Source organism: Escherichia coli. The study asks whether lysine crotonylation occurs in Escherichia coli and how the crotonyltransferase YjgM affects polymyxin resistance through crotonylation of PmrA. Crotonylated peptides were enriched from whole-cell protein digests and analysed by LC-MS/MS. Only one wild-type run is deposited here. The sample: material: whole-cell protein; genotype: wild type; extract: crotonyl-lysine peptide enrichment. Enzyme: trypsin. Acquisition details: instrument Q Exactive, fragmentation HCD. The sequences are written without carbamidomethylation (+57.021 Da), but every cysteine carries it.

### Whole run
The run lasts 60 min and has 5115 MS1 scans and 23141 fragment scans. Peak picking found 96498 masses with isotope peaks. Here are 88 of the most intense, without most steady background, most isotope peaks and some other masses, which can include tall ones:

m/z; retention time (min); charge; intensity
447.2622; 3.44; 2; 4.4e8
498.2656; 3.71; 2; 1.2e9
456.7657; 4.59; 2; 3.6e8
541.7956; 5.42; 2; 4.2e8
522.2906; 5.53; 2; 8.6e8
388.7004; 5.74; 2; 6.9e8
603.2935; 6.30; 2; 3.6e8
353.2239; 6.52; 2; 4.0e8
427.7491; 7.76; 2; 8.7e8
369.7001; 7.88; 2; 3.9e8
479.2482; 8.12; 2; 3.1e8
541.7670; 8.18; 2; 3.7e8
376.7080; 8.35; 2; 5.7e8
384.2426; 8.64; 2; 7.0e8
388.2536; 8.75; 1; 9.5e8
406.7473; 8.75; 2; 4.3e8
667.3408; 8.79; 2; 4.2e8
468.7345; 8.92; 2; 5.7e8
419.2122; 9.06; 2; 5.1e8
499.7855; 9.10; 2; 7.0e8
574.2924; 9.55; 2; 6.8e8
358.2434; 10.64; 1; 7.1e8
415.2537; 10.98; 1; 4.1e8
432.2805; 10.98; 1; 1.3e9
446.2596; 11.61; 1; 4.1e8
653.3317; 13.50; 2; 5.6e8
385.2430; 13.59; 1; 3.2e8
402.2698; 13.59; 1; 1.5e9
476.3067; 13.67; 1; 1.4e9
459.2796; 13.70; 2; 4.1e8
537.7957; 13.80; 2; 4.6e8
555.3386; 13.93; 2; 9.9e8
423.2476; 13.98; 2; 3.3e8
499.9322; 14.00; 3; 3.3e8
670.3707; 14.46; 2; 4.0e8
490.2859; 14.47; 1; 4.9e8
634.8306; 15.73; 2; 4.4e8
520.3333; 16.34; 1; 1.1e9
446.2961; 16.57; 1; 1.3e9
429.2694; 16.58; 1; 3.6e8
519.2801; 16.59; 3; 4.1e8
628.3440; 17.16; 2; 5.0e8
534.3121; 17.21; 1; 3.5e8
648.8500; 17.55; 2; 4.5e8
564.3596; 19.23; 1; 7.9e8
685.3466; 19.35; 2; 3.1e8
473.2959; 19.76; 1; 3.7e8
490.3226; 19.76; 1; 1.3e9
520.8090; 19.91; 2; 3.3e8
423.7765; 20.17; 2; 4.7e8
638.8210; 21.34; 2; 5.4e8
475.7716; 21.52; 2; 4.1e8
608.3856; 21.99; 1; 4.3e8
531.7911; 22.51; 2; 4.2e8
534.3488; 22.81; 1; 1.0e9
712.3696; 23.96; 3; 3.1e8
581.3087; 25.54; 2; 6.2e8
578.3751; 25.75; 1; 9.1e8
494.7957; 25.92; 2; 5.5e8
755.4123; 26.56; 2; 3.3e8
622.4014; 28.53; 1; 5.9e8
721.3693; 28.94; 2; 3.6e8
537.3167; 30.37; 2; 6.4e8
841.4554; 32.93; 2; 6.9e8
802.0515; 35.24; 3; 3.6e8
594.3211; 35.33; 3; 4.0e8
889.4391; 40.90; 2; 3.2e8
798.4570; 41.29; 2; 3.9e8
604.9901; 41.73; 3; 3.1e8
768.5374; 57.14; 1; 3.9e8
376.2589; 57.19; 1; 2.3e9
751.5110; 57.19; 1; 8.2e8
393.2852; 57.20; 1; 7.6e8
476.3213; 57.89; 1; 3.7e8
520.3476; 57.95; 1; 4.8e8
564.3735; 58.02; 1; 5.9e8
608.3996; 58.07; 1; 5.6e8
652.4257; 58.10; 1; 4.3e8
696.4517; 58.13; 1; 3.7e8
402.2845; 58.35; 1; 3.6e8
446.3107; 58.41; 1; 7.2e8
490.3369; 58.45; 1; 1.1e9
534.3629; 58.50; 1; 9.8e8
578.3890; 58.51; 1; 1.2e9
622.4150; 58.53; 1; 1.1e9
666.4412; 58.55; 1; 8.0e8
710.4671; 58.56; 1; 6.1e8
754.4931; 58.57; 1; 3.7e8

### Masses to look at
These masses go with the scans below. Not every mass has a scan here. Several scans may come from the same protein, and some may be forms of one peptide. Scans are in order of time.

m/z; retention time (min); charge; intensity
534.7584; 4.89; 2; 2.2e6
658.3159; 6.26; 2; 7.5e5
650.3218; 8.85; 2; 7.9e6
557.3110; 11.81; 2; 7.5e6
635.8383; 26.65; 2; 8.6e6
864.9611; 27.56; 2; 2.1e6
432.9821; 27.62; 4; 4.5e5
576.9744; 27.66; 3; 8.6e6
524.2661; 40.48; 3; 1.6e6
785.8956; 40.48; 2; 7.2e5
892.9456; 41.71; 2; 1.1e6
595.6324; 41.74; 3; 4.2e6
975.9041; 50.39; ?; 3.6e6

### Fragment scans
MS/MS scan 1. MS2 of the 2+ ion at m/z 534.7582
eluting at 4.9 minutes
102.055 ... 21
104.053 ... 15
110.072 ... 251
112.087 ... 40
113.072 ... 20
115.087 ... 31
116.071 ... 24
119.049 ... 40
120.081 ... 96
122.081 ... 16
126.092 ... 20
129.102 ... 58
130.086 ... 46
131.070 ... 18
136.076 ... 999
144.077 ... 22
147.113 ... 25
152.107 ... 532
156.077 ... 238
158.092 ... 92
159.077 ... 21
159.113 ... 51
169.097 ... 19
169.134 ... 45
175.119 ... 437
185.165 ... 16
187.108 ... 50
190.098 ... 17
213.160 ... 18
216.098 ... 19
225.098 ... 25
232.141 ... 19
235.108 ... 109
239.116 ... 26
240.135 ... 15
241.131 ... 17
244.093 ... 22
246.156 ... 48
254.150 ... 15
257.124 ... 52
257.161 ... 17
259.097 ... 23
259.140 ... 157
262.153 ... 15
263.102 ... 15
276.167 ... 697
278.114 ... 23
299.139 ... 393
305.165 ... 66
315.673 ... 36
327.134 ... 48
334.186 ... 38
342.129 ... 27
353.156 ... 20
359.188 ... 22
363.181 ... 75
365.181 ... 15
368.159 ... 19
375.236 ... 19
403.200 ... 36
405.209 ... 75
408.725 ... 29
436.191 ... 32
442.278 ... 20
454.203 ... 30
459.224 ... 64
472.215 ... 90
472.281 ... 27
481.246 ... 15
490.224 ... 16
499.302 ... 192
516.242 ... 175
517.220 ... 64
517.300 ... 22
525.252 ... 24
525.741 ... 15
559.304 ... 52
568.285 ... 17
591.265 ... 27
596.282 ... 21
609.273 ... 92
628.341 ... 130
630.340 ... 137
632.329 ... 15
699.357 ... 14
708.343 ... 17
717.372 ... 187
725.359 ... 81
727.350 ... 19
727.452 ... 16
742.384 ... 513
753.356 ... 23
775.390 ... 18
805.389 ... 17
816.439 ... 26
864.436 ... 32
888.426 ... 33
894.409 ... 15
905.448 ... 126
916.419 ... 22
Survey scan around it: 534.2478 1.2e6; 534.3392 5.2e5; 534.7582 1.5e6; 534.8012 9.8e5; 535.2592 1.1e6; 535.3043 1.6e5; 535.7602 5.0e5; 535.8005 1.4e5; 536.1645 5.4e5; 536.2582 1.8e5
Leading candidate: YYNEGK(cr)AR
Confidence: very strong
Peak assignments:
  175.119 y1
  246.156 y2
  442.278 y3
  499.302 y4
  628.341 y5
  742.384 y6
  905.448 y7
  327.134 b2
  158.092 y1-NH3
  725.359 y6-NH3
  363.181 y6-NH3^2+
  888.426 y7-NH3
  299.139 a2
  216.098 internal NE-CO
  244.093 internal NE
  254.150 internal GK(cr)
  278.114 internal YN
  102.055 immonium E
  112.087 immonium R-NH3
  136.076 immonium Y

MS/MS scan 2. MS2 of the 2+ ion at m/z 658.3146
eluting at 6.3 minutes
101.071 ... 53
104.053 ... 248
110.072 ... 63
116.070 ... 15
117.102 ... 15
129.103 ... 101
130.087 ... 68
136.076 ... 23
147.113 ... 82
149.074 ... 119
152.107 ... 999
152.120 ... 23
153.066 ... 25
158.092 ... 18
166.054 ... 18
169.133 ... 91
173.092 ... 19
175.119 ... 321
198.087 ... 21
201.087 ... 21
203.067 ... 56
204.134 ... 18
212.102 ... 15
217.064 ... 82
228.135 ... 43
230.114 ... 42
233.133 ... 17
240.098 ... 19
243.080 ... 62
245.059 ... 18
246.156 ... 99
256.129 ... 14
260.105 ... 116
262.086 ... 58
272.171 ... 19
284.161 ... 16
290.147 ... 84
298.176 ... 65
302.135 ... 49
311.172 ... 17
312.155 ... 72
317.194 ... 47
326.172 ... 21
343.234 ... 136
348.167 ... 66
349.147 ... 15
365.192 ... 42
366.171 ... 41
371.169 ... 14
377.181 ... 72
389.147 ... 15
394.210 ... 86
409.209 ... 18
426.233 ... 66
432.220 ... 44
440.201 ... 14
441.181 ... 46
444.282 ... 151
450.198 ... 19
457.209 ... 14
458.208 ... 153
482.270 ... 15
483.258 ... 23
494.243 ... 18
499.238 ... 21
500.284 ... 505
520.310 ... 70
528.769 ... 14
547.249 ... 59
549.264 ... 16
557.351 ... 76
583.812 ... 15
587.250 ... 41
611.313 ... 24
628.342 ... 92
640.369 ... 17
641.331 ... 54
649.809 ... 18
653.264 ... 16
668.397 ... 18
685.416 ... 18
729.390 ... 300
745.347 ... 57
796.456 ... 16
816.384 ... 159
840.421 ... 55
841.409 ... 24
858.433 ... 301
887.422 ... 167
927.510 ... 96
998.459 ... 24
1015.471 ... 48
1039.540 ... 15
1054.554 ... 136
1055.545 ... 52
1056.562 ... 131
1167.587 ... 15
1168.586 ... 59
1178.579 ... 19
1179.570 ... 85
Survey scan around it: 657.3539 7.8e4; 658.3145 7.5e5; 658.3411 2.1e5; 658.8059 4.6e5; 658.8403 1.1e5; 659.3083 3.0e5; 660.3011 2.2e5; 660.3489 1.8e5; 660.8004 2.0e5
Leading candidate: M(ox)NK(cr)ETQPIDR
Confidence: strong
Peak assignments:
  175.119 y1
  290.147 y2
  500.284 y4
  628.342 y5
  729.390 y6
  858.433 y7
  1054.554 y8
  1168.586 y9
  262.086 b2
  458.208 b3
  587.250 b4
  457.209 b7^2+
  158.092 y1-NH3
  482.270 y4-H2O
  483.258 y4-NH3
  611.313 y5-NH3
  840.421 y7-H2O
  841.409 y7-NH3
  198.087 b2-CH4SO
  245.059 b2-NH3
  394.210 b3-CH4SO
  440.201 b3-H2O
  441.181 b3-NH3
  649.809 parent-NH3^2+
  326.172 internal PID
  101.071 immonium Q
  104.053 immonium M

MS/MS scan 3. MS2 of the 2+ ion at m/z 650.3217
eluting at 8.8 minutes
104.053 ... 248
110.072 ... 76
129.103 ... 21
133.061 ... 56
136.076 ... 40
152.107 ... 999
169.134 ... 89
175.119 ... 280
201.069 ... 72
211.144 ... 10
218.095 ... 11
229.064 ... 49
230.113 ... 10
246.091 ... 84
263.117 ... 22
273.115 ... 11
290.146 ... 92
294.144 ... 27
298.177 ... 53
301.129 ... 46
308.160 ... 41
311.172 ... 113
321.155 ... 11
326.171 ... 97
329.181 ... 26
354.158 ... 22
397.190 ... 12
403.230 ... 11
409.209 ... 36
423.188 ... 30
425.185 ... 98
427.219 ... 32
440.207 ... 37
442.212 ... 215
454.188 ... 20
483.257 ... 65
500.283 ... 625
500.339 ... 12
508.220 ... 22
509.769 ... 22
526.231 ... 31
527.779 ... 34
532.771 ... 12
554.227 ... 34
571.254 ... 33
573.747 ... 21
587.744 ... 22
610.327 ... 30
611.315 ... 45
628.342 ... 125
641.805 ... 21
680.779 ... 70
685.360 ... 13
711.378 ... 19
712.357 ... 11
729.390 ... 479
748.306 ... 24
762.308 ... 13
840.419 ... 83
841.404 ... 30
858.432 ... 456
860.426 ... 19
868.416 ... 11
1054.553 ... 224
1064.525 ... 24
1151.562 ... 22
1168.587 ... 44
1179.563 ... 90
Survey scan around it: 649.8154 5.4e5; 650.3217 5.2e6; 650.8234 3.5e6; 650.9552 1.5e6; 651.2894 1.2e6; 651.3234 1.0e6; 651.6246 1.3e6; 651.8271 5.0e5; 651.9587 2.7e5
Compared with scan 2, the neutral mass is about 15.99 Da lighter. The peaks in common include scan 2's y1, y2, y4, y5, y6, y7, y8 and y9. Moved by the same mass: that scan's b3 to 442.212, b4 to 571.254.
Leading candidate: MNK(cr)ETQPIDR
Confidence: very strong
Peak assignments:
  175.119 y1
  290.146 y2
  403.230 y3
  500.283 y4
  628.342 y5
  729.390 y6
  858.432 y7
  1054.553 y8
  527.779 y8^2+
  1168.587 y9
  246.091 b2
  442.212 b3
  571.254 b4
  483.257 y4-NH3
  610.327 y5-H2O
  611.315 y5-NH3
  711.378 y6-H2O
  712.357 y6-NH3
  840.419 y7-H2O
  841.404 y7-NH3
  1151.562 y9-NH3
  229.064 b2-NH3
  425.185 b3-NH3
  554.227 b4-NH3
  440.207 b7-H2O^2+
  218.095 a2
  641.805 parent-NH3^2+
  211.144 internal PI
  230.113 internal TQ
  298.177 internal K(cr)E-CO
  308.160 internal K(cr)E-H2O
  311.172 internal NK(cr)
  326.171 internal K(cr)E
  409.209 internal K(cr)ET-H2O
  427.219 internal K(cr)ET
  104.053 immonium M

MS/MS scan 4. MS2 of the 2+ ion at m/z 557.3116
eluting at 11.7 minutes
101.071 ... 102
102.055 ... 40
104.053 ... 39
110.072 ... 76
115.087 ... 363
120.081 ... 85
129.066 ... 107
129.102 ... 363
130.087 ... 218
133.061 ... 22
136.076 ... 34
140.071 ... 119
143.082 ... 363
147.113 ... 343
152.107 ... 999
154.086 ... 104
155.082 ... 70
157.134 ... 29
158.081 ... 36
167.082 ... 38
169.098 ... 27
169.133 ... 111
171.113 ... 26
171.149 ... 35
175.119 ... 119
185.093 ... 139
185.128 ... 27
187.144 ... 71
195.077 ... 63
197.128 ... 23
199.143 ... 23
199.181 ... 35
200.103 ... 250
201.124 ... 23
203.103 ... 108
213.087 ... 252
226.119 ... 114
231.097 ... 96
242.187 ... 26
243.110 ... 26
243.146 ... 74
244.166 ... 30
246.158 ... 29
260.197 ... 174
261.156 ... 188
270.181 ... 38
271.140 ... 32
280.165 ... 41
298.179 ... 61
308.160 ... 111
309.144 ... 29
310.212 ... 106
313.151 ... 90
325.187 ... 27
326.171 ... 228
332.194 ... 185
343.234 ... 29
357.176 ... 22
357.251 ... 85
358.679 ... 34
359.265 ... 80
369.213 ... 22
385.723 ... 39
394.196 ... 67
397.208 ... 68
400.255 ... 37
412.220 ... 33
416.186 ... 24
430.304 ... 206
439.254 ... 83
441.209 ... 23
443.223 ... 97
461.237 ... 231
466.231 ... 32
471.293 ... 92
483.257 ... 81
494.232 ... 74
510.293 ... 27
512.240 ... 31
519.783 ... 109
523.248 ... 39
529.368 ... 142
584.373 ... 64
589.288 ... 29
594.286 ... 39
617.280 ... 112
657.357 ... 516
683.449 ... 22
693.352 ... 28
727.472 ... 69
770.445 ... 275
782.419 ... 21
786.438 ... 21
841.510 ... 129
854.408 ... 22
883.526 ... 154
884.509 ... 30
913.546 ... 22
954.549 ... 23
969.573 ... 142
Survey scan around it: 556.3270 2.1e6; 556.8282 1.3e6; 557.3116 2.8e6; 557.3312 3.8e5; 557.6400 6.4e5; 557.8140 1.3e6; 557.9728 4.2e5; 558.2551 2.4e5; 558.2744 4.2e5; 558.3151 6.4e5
Leading candidate: ETLLK(cr)EANK
Confidence: very strong
Peak assignments:
  147.113 y1
  261.156 y2
  332.194 y3
  461.237 y4
  657.357 y5
  770.445 y6
  385.723 y6^2+
  883.526 y7
  231.097 b2
  782.419 b6
  129.102 y1-H2O
  130.087 y1-NH3
  243.146 y2-H2O
  443.223 y4-H2O
  213.087 b2-H2O
  326.171 b3-H2O
  439.254 b4-H2O
  102.055 a1
  203.103 a2
  397.208 internal K(cr)EA
  510.293 internal LK(cr)EA

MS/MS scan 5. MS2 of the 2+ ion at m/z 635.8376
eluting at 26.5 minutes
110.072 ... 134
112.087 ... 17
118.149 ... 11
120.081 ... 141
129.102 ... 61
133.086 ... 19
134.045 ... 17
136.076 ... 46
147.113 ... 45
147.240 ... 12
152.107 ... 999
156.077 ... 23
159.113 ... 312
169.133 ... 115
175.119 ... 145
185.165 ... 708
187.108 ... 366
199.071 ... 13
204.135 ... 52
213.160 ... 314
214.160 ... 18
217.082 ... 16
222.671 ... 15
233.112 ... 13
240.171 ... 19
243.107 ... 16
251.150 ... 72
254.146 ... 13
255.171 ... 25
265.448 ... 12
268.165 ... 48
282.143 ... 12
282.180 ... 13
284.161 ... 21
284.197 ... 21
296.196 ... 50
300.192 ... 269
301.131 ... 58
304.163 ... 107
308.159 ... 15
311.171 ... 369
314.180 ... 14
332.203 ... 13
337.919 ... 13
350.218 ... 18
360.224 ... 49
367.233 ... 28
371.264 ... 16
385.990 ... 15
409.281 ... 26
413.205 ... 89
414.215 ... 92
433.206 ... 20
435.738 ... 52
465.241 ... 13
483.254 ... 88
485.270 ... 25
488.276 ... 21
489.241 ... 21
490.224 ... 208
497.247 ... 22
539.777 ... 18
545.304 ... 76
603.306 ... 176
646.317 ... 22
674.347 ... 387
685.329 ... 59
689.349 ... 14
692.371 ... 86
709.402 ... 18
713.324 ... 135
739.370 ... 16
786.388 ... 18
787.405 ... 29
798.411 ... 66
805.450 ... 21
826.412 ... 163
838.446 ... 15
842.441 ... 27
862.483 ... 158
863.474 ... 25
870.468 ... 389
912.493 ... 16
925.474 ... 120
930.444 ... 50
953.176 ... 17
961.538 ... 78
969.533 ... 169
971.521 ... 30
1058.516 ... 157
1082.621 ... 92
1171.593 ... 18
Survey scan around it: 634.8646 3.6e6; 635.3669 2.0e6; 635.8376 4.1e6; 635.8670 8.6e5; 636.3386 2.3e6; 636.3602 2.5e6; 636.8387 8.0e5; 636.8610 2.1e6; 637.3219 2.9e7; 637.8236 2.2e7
Leading candidate: VLSEK(cr)YHLVD
Confidence: strong
Peak assignments:
  134.045 y1
  233.112 y2
  483.254 y4
  646.317 y5
  842.441 y6
  1058.516 y8
  1171.593 y9
  213.160 b2
  300.192 b3
  925.474 b7
  465.241 y4-H2O
  413.205 y6-NH3^2+
  282.180 b3-H2O
  185.165 a2
  350.218 internal HLV
  414.215 internal YHL
  497.247 internal K(cr)YH
  110.072 immonium H
  136.076 immonium Y

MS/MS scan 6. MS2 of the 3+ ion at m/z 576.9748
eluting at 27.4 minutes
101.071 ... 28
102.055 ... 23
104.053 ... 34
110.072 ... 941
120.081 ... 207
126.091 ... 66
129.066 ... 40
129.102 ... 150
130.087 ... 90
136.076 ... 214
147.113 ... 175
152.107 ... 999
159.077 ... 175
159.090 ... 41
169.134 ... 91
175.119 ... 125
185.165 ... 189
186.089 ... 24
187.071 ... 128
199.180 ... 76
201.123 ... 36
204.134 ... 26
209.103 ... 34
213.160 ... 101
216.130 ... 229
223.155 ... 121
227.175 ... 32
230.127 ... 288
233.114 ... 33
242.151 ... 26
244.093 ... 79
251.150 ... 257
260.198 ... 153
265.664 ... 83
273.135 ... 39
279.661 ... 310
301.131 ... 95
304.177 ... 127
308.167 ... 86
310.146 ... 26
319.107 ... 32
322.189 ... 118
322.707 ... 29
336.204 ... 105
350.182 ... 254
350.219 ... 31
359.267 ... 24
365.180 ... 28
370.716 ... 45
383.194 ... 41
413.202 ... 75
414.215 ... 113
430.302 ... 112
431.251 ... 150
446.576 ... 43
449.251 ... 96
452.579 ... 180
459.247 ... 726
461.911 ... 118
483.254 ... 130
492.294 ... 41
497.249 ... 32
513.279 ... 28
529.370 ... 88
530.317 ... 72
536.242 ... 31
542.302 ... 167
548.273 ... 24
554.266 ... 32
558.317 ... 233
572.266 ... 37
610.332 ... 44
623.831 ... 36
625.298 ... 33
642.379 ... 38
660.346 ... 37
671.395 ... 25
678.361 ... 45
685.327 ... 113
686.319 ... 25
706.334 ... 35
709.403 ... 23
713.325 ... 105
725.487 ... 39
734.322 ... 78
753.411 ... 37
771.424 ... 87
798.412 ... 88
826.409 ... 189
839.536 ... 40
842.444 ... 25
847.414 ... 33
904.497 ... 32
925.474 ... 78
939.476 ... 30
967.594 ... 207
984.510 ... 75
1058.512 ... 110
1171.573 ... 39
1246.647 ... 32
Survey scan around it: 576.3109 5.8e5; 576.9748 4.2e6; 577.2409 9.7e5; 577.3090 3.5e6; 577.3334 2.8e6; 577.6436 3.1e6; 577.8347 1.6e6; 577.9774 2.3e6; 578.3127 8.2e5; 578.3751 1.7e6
Against scan 5, the neutral mass is about 458.24 Da heavier. The peaks in common include scan 5's y2, y4, y6 and y8. Moved by the same mass: scan 5's b2 to 671.395 (b6 here).
Leading candidate: HLAHVLSEK(cr)YHLVD
Confidence: very strong
Peak assignments:
  233.114 y2
  483.254 y4
  842.444 y6
  1058.512 y8
  251.150 b2
  322.189 b3
  459.247 b4
  230.127 b4^2+
  558.317 b5
  279.661 b5^2+
  671.395 b6
  336.204 b6^2+
  542.302 b9^2+
  1246.647 b10
  623.831 b10^2+
  304.177 b3-H2O
  370.716 b7-H2O^2+
  223.155 a2
  431.251 a4
  530.317 a5
  350.219 internal HVL
  413.202 internal SEK(cr)
  414.215 internal YHL
  497.249 internal K(cr)YH
  513.279 internal YHLV
  610.332 internal K(cr)YHL
  102.055 immonium E
  110.072 immonium H
  136.076 immonium Y

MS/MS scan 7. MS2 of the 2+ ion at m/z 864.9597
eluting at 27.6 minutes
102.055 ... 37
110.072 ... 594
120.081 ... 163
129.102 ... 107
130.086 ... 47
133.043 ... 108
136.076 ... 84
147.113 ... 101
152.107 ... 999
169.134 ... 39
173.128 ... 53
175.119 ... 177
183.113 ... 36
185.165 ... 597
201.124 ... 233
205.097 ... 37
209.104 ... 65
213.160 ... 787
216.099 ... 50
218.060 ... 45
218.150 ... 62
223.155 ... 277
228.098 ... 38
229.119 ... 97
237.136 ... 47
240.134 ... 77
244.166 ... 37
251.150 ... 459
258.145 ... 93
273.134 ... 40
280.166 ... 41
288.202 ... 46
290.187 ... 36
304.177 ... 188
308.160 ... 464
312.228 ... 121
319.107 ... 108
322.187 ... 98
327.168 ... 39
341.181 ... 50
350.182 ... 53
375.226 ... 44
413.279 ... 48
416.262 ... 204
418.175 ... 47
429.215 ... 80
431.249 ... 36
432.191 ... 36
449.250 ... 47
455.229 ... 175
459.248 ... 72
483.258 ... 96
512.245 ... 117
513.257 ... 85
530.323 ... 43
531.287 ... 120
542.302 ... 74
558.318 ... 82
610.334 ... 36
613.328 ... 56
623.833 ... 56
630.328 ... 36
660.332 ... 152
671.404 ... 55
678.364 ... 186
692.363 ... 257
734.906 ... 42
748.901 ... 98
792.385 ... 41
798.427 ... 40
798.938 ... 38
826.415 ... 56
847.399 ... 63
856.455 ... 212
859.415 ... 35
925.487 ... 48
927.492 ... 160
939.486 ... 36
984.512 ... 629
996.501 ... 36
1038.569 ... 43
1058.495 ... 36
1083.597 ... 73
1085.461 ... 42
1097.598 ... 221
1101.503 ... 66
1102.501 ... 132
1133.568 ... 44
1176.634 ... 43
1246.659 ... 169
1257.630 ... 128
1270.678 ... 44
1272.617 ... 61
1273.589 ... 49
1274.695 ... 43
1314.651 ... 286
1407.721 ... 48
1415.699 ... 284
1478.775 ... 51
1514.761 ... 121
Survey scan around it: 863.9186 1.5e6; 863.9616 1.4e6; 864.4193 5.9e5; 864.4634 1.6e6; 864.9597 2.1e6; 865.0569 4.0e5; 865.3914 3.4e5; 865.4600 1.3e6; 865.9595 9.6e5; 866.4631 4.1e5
The same neutral mass as scan 6, at another charge and at about the same time. Shared peaks include that scan's b3, b4, b5, b6, b9^2+, b10, b10^2+ and y4.
Leading candidate: HLAHVLSEK(cr)YHLVD
Confidence: very strong
Peak assignments:
  483.258 y4
  1270.678 y10
  1407.721 y11
  1478.775 y12
  251.150 b2
  322.187 b3
  459.248 b4
  558.318 b5
  671.404 b6
  1083.597 b9
  542.302 b9^2+
  1246.659 b10
  623.833 b10^2+
  692.363 b11^2+
  748.901 b12^2+
  798.427 b13^2+
  304.177 b3-H2O
  223.155 a2
  431.249 a4
  530.323 a5
  856.455 parent-NH3^2+
  610.334 internal K(cr)YHL
  102.055 immonium E
  110.072 immonium H
  136.076 immonium Y

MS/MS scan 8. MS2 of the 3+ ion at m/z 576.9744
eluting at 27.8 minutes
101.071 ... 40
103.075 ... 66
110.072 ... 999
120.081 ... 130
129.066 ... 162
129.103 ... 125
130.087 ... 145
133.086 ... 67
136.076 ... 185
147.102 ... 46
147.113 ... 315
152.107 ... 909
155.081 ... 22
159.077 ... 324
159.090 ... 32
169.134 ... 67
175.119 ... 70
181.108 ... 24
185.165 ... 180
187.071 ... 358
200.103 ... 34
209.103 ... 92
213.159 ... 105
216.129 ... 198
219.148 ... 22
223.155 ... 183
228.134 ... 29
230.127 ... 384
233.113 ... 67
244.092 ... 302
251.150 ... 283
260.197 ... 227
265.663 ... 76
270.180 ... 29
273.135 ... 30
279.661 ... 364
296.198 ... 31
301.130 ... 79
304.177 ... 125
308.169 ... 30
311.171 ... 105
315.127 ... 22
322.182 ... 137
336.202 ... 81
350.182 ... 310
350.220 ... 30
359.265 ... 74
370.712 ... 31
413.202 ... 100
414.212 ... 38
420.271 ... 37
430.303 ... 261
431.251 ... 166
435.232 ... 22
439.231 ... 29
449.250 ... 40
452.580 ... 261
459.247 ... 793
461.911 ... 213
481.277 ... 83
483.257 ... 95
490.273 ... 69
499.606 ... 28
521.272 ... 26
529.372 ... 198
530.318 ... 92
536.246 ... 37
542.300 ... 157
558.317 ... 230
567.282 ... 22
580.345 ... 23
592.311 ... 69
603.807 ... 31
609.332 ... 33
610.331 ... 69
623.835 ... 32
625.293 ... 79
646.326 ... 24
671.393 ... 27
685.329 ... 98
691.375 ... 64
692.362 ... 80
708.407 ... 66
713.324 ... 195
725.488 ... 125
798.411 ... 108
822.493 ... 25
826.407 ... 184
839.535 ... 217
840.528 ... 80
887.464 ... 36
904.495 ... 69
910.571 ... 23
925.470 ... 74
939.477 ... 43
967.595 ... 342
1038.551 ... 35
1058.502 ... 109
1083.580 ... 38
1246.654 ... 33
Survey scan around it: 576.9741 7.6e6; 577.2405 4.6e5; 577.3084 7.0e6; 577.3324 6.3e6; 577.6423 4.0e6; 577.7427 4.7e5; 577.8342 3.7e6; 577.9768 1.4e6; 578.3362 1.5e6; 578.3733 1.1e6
Same precursor as scan 6 and at about the same time. Recurring here: that scan's b6, b6^2+, b9^2+, b10, b10^2+, y2, y4 and y8.
Leading candidate: HLAHVLSEK(cr)YHLVD
Confidence: very strong
Peak assignments:
  233.113 y2
  483.257 y4
  646.326 y5
  1058.502 y8
  251.150 b2
  322.182 b3
  459.247 b4
  230.127 b4^2+
  558.317 b5
  279.661 b5^2+
  671.393 b6
  336.202 b6^2+
  887.464 b8
  1083.580 b9
  542.300 b9^2+
  1246.654 b10
  623.835 b10^2+
  692.362 b11^2+
  304.177 b3-H2O
  370.712 b7-H2O^2+
  435.232 b8-H2O^2+
  223.155 a2
  431.251 a4
  530.318 a5
  308.169 internal AHV
  350.220 internal HVL
  413.202 internal SEK(cr)
  414.212 internal YHL
  610.331 internal K(cr)YHL
  110.072 immonium H
  136.076 immonium Y

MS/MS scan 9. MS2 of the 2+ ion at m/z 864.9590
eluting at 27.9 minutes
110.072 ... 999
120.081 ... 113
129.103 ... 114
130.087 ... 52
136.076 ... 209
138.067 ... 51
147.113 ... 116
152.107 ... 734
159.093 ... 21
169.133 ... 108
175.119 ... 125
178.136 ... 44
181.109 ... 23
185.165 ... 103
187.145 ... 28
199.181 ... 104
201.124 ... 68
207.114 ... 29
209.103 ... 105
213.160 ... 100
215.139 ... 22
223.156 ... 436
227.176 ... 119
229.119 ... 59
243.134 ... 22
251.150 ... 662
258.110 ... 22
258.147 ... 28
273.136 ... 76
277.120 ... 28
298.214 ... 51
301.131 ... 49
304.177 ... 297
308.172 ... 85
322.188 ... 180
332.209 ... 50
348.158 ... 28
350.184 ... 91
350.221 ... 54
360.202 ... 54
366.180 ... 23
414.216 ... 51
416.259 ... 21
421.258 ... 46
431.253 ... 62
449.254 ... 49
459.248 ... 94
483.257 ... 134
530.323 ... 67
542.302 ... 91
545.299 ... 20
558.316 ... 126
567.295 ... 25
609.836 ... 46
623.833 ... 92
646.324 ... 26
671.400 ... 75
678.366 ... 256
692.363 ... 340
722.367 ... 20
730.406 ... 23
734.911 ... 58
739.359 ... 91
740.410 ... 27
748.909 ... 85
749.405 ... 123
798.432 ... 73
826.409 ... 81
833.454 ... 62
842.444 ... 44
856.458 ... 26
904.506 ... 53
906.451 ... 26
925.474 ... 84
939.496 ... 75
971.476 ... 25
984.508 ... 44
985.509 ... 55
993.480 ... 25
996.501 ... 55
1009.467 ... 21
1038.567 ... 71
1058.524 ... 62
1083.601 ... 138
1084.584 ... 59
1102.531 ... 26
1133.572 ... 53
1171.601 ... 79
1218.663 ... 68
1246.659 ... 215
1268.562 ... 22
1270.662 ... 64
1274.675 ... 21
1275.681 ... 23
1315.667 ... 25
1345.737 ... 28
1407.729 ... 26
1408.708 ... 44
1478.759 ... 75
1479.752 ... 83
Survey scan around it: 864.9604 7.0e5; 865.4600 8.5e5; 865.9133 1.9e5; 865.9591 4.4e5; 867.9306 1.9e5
Same neutral mass as scan 6, at another charge and at about the same time. Recurring here: that scan's b5, b6, b9^2+, b10, b10^2+, y4, y6 and y8.
Leading candidate: HLAHVLSEK(cr)YHLVD
Confidence: very strong
Peak assignments:
  483.257 y4
  646.324 y5
  842.444 y6
  971.476 y7
  1058.524 y8
  1171.601 y9
  1270.662 y10
  1407.729 y11
  1478.759 y12
  251.150 b2
  322.188 b3
  459.248 b4
  558.316 b5
  671.400 b6
  1083.601 b9
  542.302 b9^2+
  1246.659 b10
  623.833 b10^2+
  692.363 b11^2+
  748.909 b12^2+
  798.432 b13^2+
  304.177 b3-H2O
  223.156 a2
  431.253 a4
  530.323 a5
  1218.663 a10
  181.109 internal AH-CO
  185.165 internal VL-CO
  201.124 internal LS
  209.103 internal AH
  213.160 internal VL
  273.136 internal YH-CO
  301.131 internal YH
  308.172 internal AHV
  350.221 internal HVL
  414.216 internal YHL
  421.258 internal LAHV
  110.072 immonium H
  136.076 immonium Y
  749.405 b12^2+ 13C
  1479.752 y12 13C

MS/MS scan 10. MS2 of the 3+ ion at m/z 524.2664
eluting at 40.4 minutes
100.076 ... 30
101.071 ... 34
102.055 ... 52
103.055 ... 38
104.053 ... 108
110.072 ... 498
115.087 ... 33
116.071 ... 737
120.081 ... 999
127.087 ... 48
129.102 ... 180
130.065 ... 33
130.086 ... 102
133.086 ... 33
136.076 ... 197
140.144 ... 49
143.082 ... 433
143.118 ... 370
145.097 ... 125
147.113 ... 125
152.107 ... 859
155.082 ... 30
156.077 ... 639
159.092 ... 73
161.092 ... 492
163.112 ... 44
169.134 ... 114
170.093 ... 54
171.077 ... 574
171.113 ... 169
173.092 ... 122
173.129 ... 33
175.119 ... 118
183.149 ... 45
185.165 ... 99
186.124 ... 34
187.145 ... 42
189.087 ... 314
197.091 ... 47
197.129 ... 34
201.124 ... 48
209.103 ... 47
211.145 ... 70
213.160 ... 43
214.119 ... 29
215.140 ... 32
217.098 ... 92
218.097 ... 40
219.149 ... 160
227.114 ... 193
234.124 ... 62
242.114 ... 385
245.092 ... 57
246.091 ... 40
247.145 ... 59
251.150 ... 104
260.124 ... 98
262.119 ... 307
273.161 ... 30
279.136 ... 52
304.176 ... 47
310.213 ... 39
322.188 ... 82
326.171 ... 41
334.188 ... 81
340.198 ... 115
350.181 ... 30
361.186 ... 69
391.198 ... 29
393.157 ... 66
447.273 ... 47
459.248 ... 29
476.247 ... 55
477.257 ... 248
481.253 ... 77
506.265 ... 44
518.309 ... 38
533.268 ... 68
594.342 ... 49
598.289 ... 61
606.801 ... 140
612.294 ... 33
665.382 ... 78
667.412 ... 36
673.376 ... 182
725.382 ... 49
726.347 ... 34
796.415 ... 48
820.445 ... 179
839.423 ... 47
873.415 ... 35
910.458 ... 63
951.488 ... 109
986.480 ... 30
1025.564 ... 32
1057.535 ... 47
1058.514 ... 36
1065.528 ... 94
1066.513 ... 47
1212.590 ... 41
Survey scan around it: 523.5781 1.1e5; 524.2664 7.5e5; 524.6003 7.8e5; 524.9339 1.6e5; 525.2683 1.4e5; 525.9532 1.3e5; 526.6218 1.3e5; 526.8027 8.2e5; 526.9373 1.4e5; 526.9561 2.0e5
Leading candidate: STAVFNMFK(cr)HLAH
Confidence: strong
Peak assignments:
  156.077 y1
  227.114 y2
  340.198 y3
  477.257 y4
  673.376 y5
  820.445 y6
  951.488 y7
  476.247 y7^2+
  1065.528 y8
  533.268 y8^2+
  1212.590 y9
  606.801 y9^2+
  189.087 b2
  260.124 b3
  506.265 b5
  209.103 y2-H2O
  322.188 y3-H2O
  459.248 y4-H2O
  598.289 y9-NH3^2+
  171.077 b2-H2O
  242.114 b3-H2O
  161.092 a2
  143.118 internal AV-CO
  145.097 internal TA-CO
  155.082 internal TA-H2O
  171.113 internal AV
  173.092 internal TA
  218.097 internal NM-CO
  219.149 internal VF-CO
  234.124 internal FN-CO
  246.091 internal NM
  247.145 internal VF
  251.150 internal HL
  262.119 internal FN
  334.188 internal K(cr)H
  361.186 internal VFN
  393.157 internal FNM
  447.273 internal K(cr)HL
  481.253 internal FK(cr)H
  518.309 internal K(cr)HLA
  594.342 internal FK(cr)HL
  612.294 internal MFK(cr)H
  104.053 immonium M
  110.072 immonium H
  120.081 immonium F

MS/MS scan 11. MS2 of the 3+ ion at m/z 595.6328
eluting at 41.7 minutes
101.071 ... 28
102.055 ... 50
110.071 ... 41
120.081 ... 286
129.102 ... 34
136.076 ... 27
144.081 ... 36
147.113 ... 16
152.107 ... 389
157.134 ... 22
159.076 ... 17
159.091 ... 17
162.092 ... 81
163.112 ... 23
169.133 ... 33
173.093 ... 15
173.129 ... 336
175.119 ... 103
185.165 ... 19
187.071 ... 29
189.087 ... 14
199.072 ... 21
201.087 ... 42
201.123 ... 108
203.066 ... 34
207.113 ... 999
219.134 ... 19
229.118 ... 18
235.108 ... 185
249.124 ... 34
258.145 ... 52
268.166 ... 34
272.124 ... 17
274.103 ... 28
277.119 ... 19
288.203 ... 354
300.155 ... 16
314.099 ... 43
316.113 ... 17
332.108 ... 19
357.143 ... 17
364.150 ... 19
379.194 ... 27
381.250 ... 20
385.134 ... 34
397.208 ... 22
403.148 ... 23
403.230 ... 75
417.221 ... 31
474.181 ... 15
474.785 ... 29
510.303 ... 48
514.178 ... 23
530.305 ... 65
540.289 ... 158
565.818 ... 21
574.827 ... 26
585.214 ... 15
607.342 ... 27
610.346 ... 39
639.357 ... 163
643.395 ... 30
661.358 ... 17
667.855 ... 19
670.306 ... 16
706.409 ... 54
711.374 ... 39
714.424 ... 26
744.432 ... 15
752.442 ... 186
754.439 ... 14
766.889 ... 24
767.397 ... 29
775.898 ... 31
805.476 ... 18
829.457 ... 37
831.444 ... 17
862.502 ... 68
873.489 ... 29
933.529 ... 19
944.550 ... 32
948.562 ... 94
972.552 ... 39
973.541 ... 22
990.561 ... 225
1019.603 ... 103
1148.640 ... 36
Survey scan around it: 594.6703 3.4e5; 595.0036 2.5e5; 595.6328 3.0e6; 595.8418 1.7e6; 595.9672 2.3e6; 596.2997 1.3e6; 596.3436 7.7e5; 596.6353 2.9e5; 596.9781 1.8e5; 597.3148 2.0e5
Leading candidate: SFESDAEAK(cr)LVHDLR
Confidence: very strong
Peak assignments:
  175.119 y1
  288.203 y2
  403.230 y3
  540.289 y4
  639.357 y5
  752.442 y6
  948.562 y7
  474.785 y7^2+
  1019.603 y8
  510.303 y8^2+
  1148.640 y9
  574.827 y9^2+
  610.346 y10^2+
  667.855 y11^2+
  711.374 y12^2+
  775.898 y13^2+
  235.108 b2
  364.150 b3
  565.818 y9-H2O^2+
  766.889 y13-H2O^2+
  207.113 a2
  159.076 internal DA-CO
  173.093 internal AE-CO
  187.071 internal DA
  201.087 internal AE
  201.123 internal DL-CO
  203.066 internal SD
  229.118 internal DL
  249.124 internal FE-CO
  268.166 internal AK(cr)
  272.124 internal AEA
  274.103 internal SDA
  277.119 internal FE
  314.099 internal ESD-H2O
  316.113 internal DAE
  332.108 internal ESD
  381.250 internal AK(cr)L
  397.208 internal EAK(cr)
  403.148 internal ESDA
  102.055 immonium E
  110.071 immonium H
  120.081 immonium F
  767.397 y13-H2O^2+ 13C

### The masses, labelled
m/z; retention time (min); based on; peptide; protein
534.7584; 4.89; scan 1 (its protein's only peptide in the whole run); YYNEGK(cr)AR; btuB (rests on one peptide)
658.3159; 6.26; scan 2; M(ox)NK(cr)ETQPIDR; yciN
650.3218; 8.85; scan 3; MNK(cr)ETQPIDR; yciN
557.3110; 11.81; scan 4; ETLLK(cr)EANK; yciN
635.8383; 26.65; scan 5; VLSEK(cr)YHLVD; yciN
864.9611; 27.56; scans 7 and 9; HLAHVLSEK(cr)YHLVD; yciN
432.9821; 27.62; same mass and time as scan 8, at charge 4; HLAHVLSEK(cr)YHLVD; yciN
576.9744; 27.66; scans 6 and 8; HLAHVLSEK(cr)YHLVD; yciN
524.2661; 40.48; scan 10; STAVFNMFK(cr)HLAH; yciN
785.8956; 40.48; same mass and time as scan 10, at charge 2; STAVFNMFK(cr)HLAH; yciN
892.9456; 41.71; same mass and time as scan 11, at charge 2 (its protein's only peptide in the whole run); SFESDAEAK(cr)LVHDLR; yhbS (rests on one peptide)
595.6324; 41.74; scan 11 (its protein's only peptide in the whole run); SFESDAEAK(cr)LVHDLR; yhbS (rests on one peptide)
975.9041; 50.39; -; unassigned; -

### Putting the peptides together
- Scans 2, 3, 4, 5, 6, 7, 8, 9 and 10: 5 peptides of Protein YciN (yciN, P0AB63). These scans cover residues 1-19 and 61-83 of its 83 residues.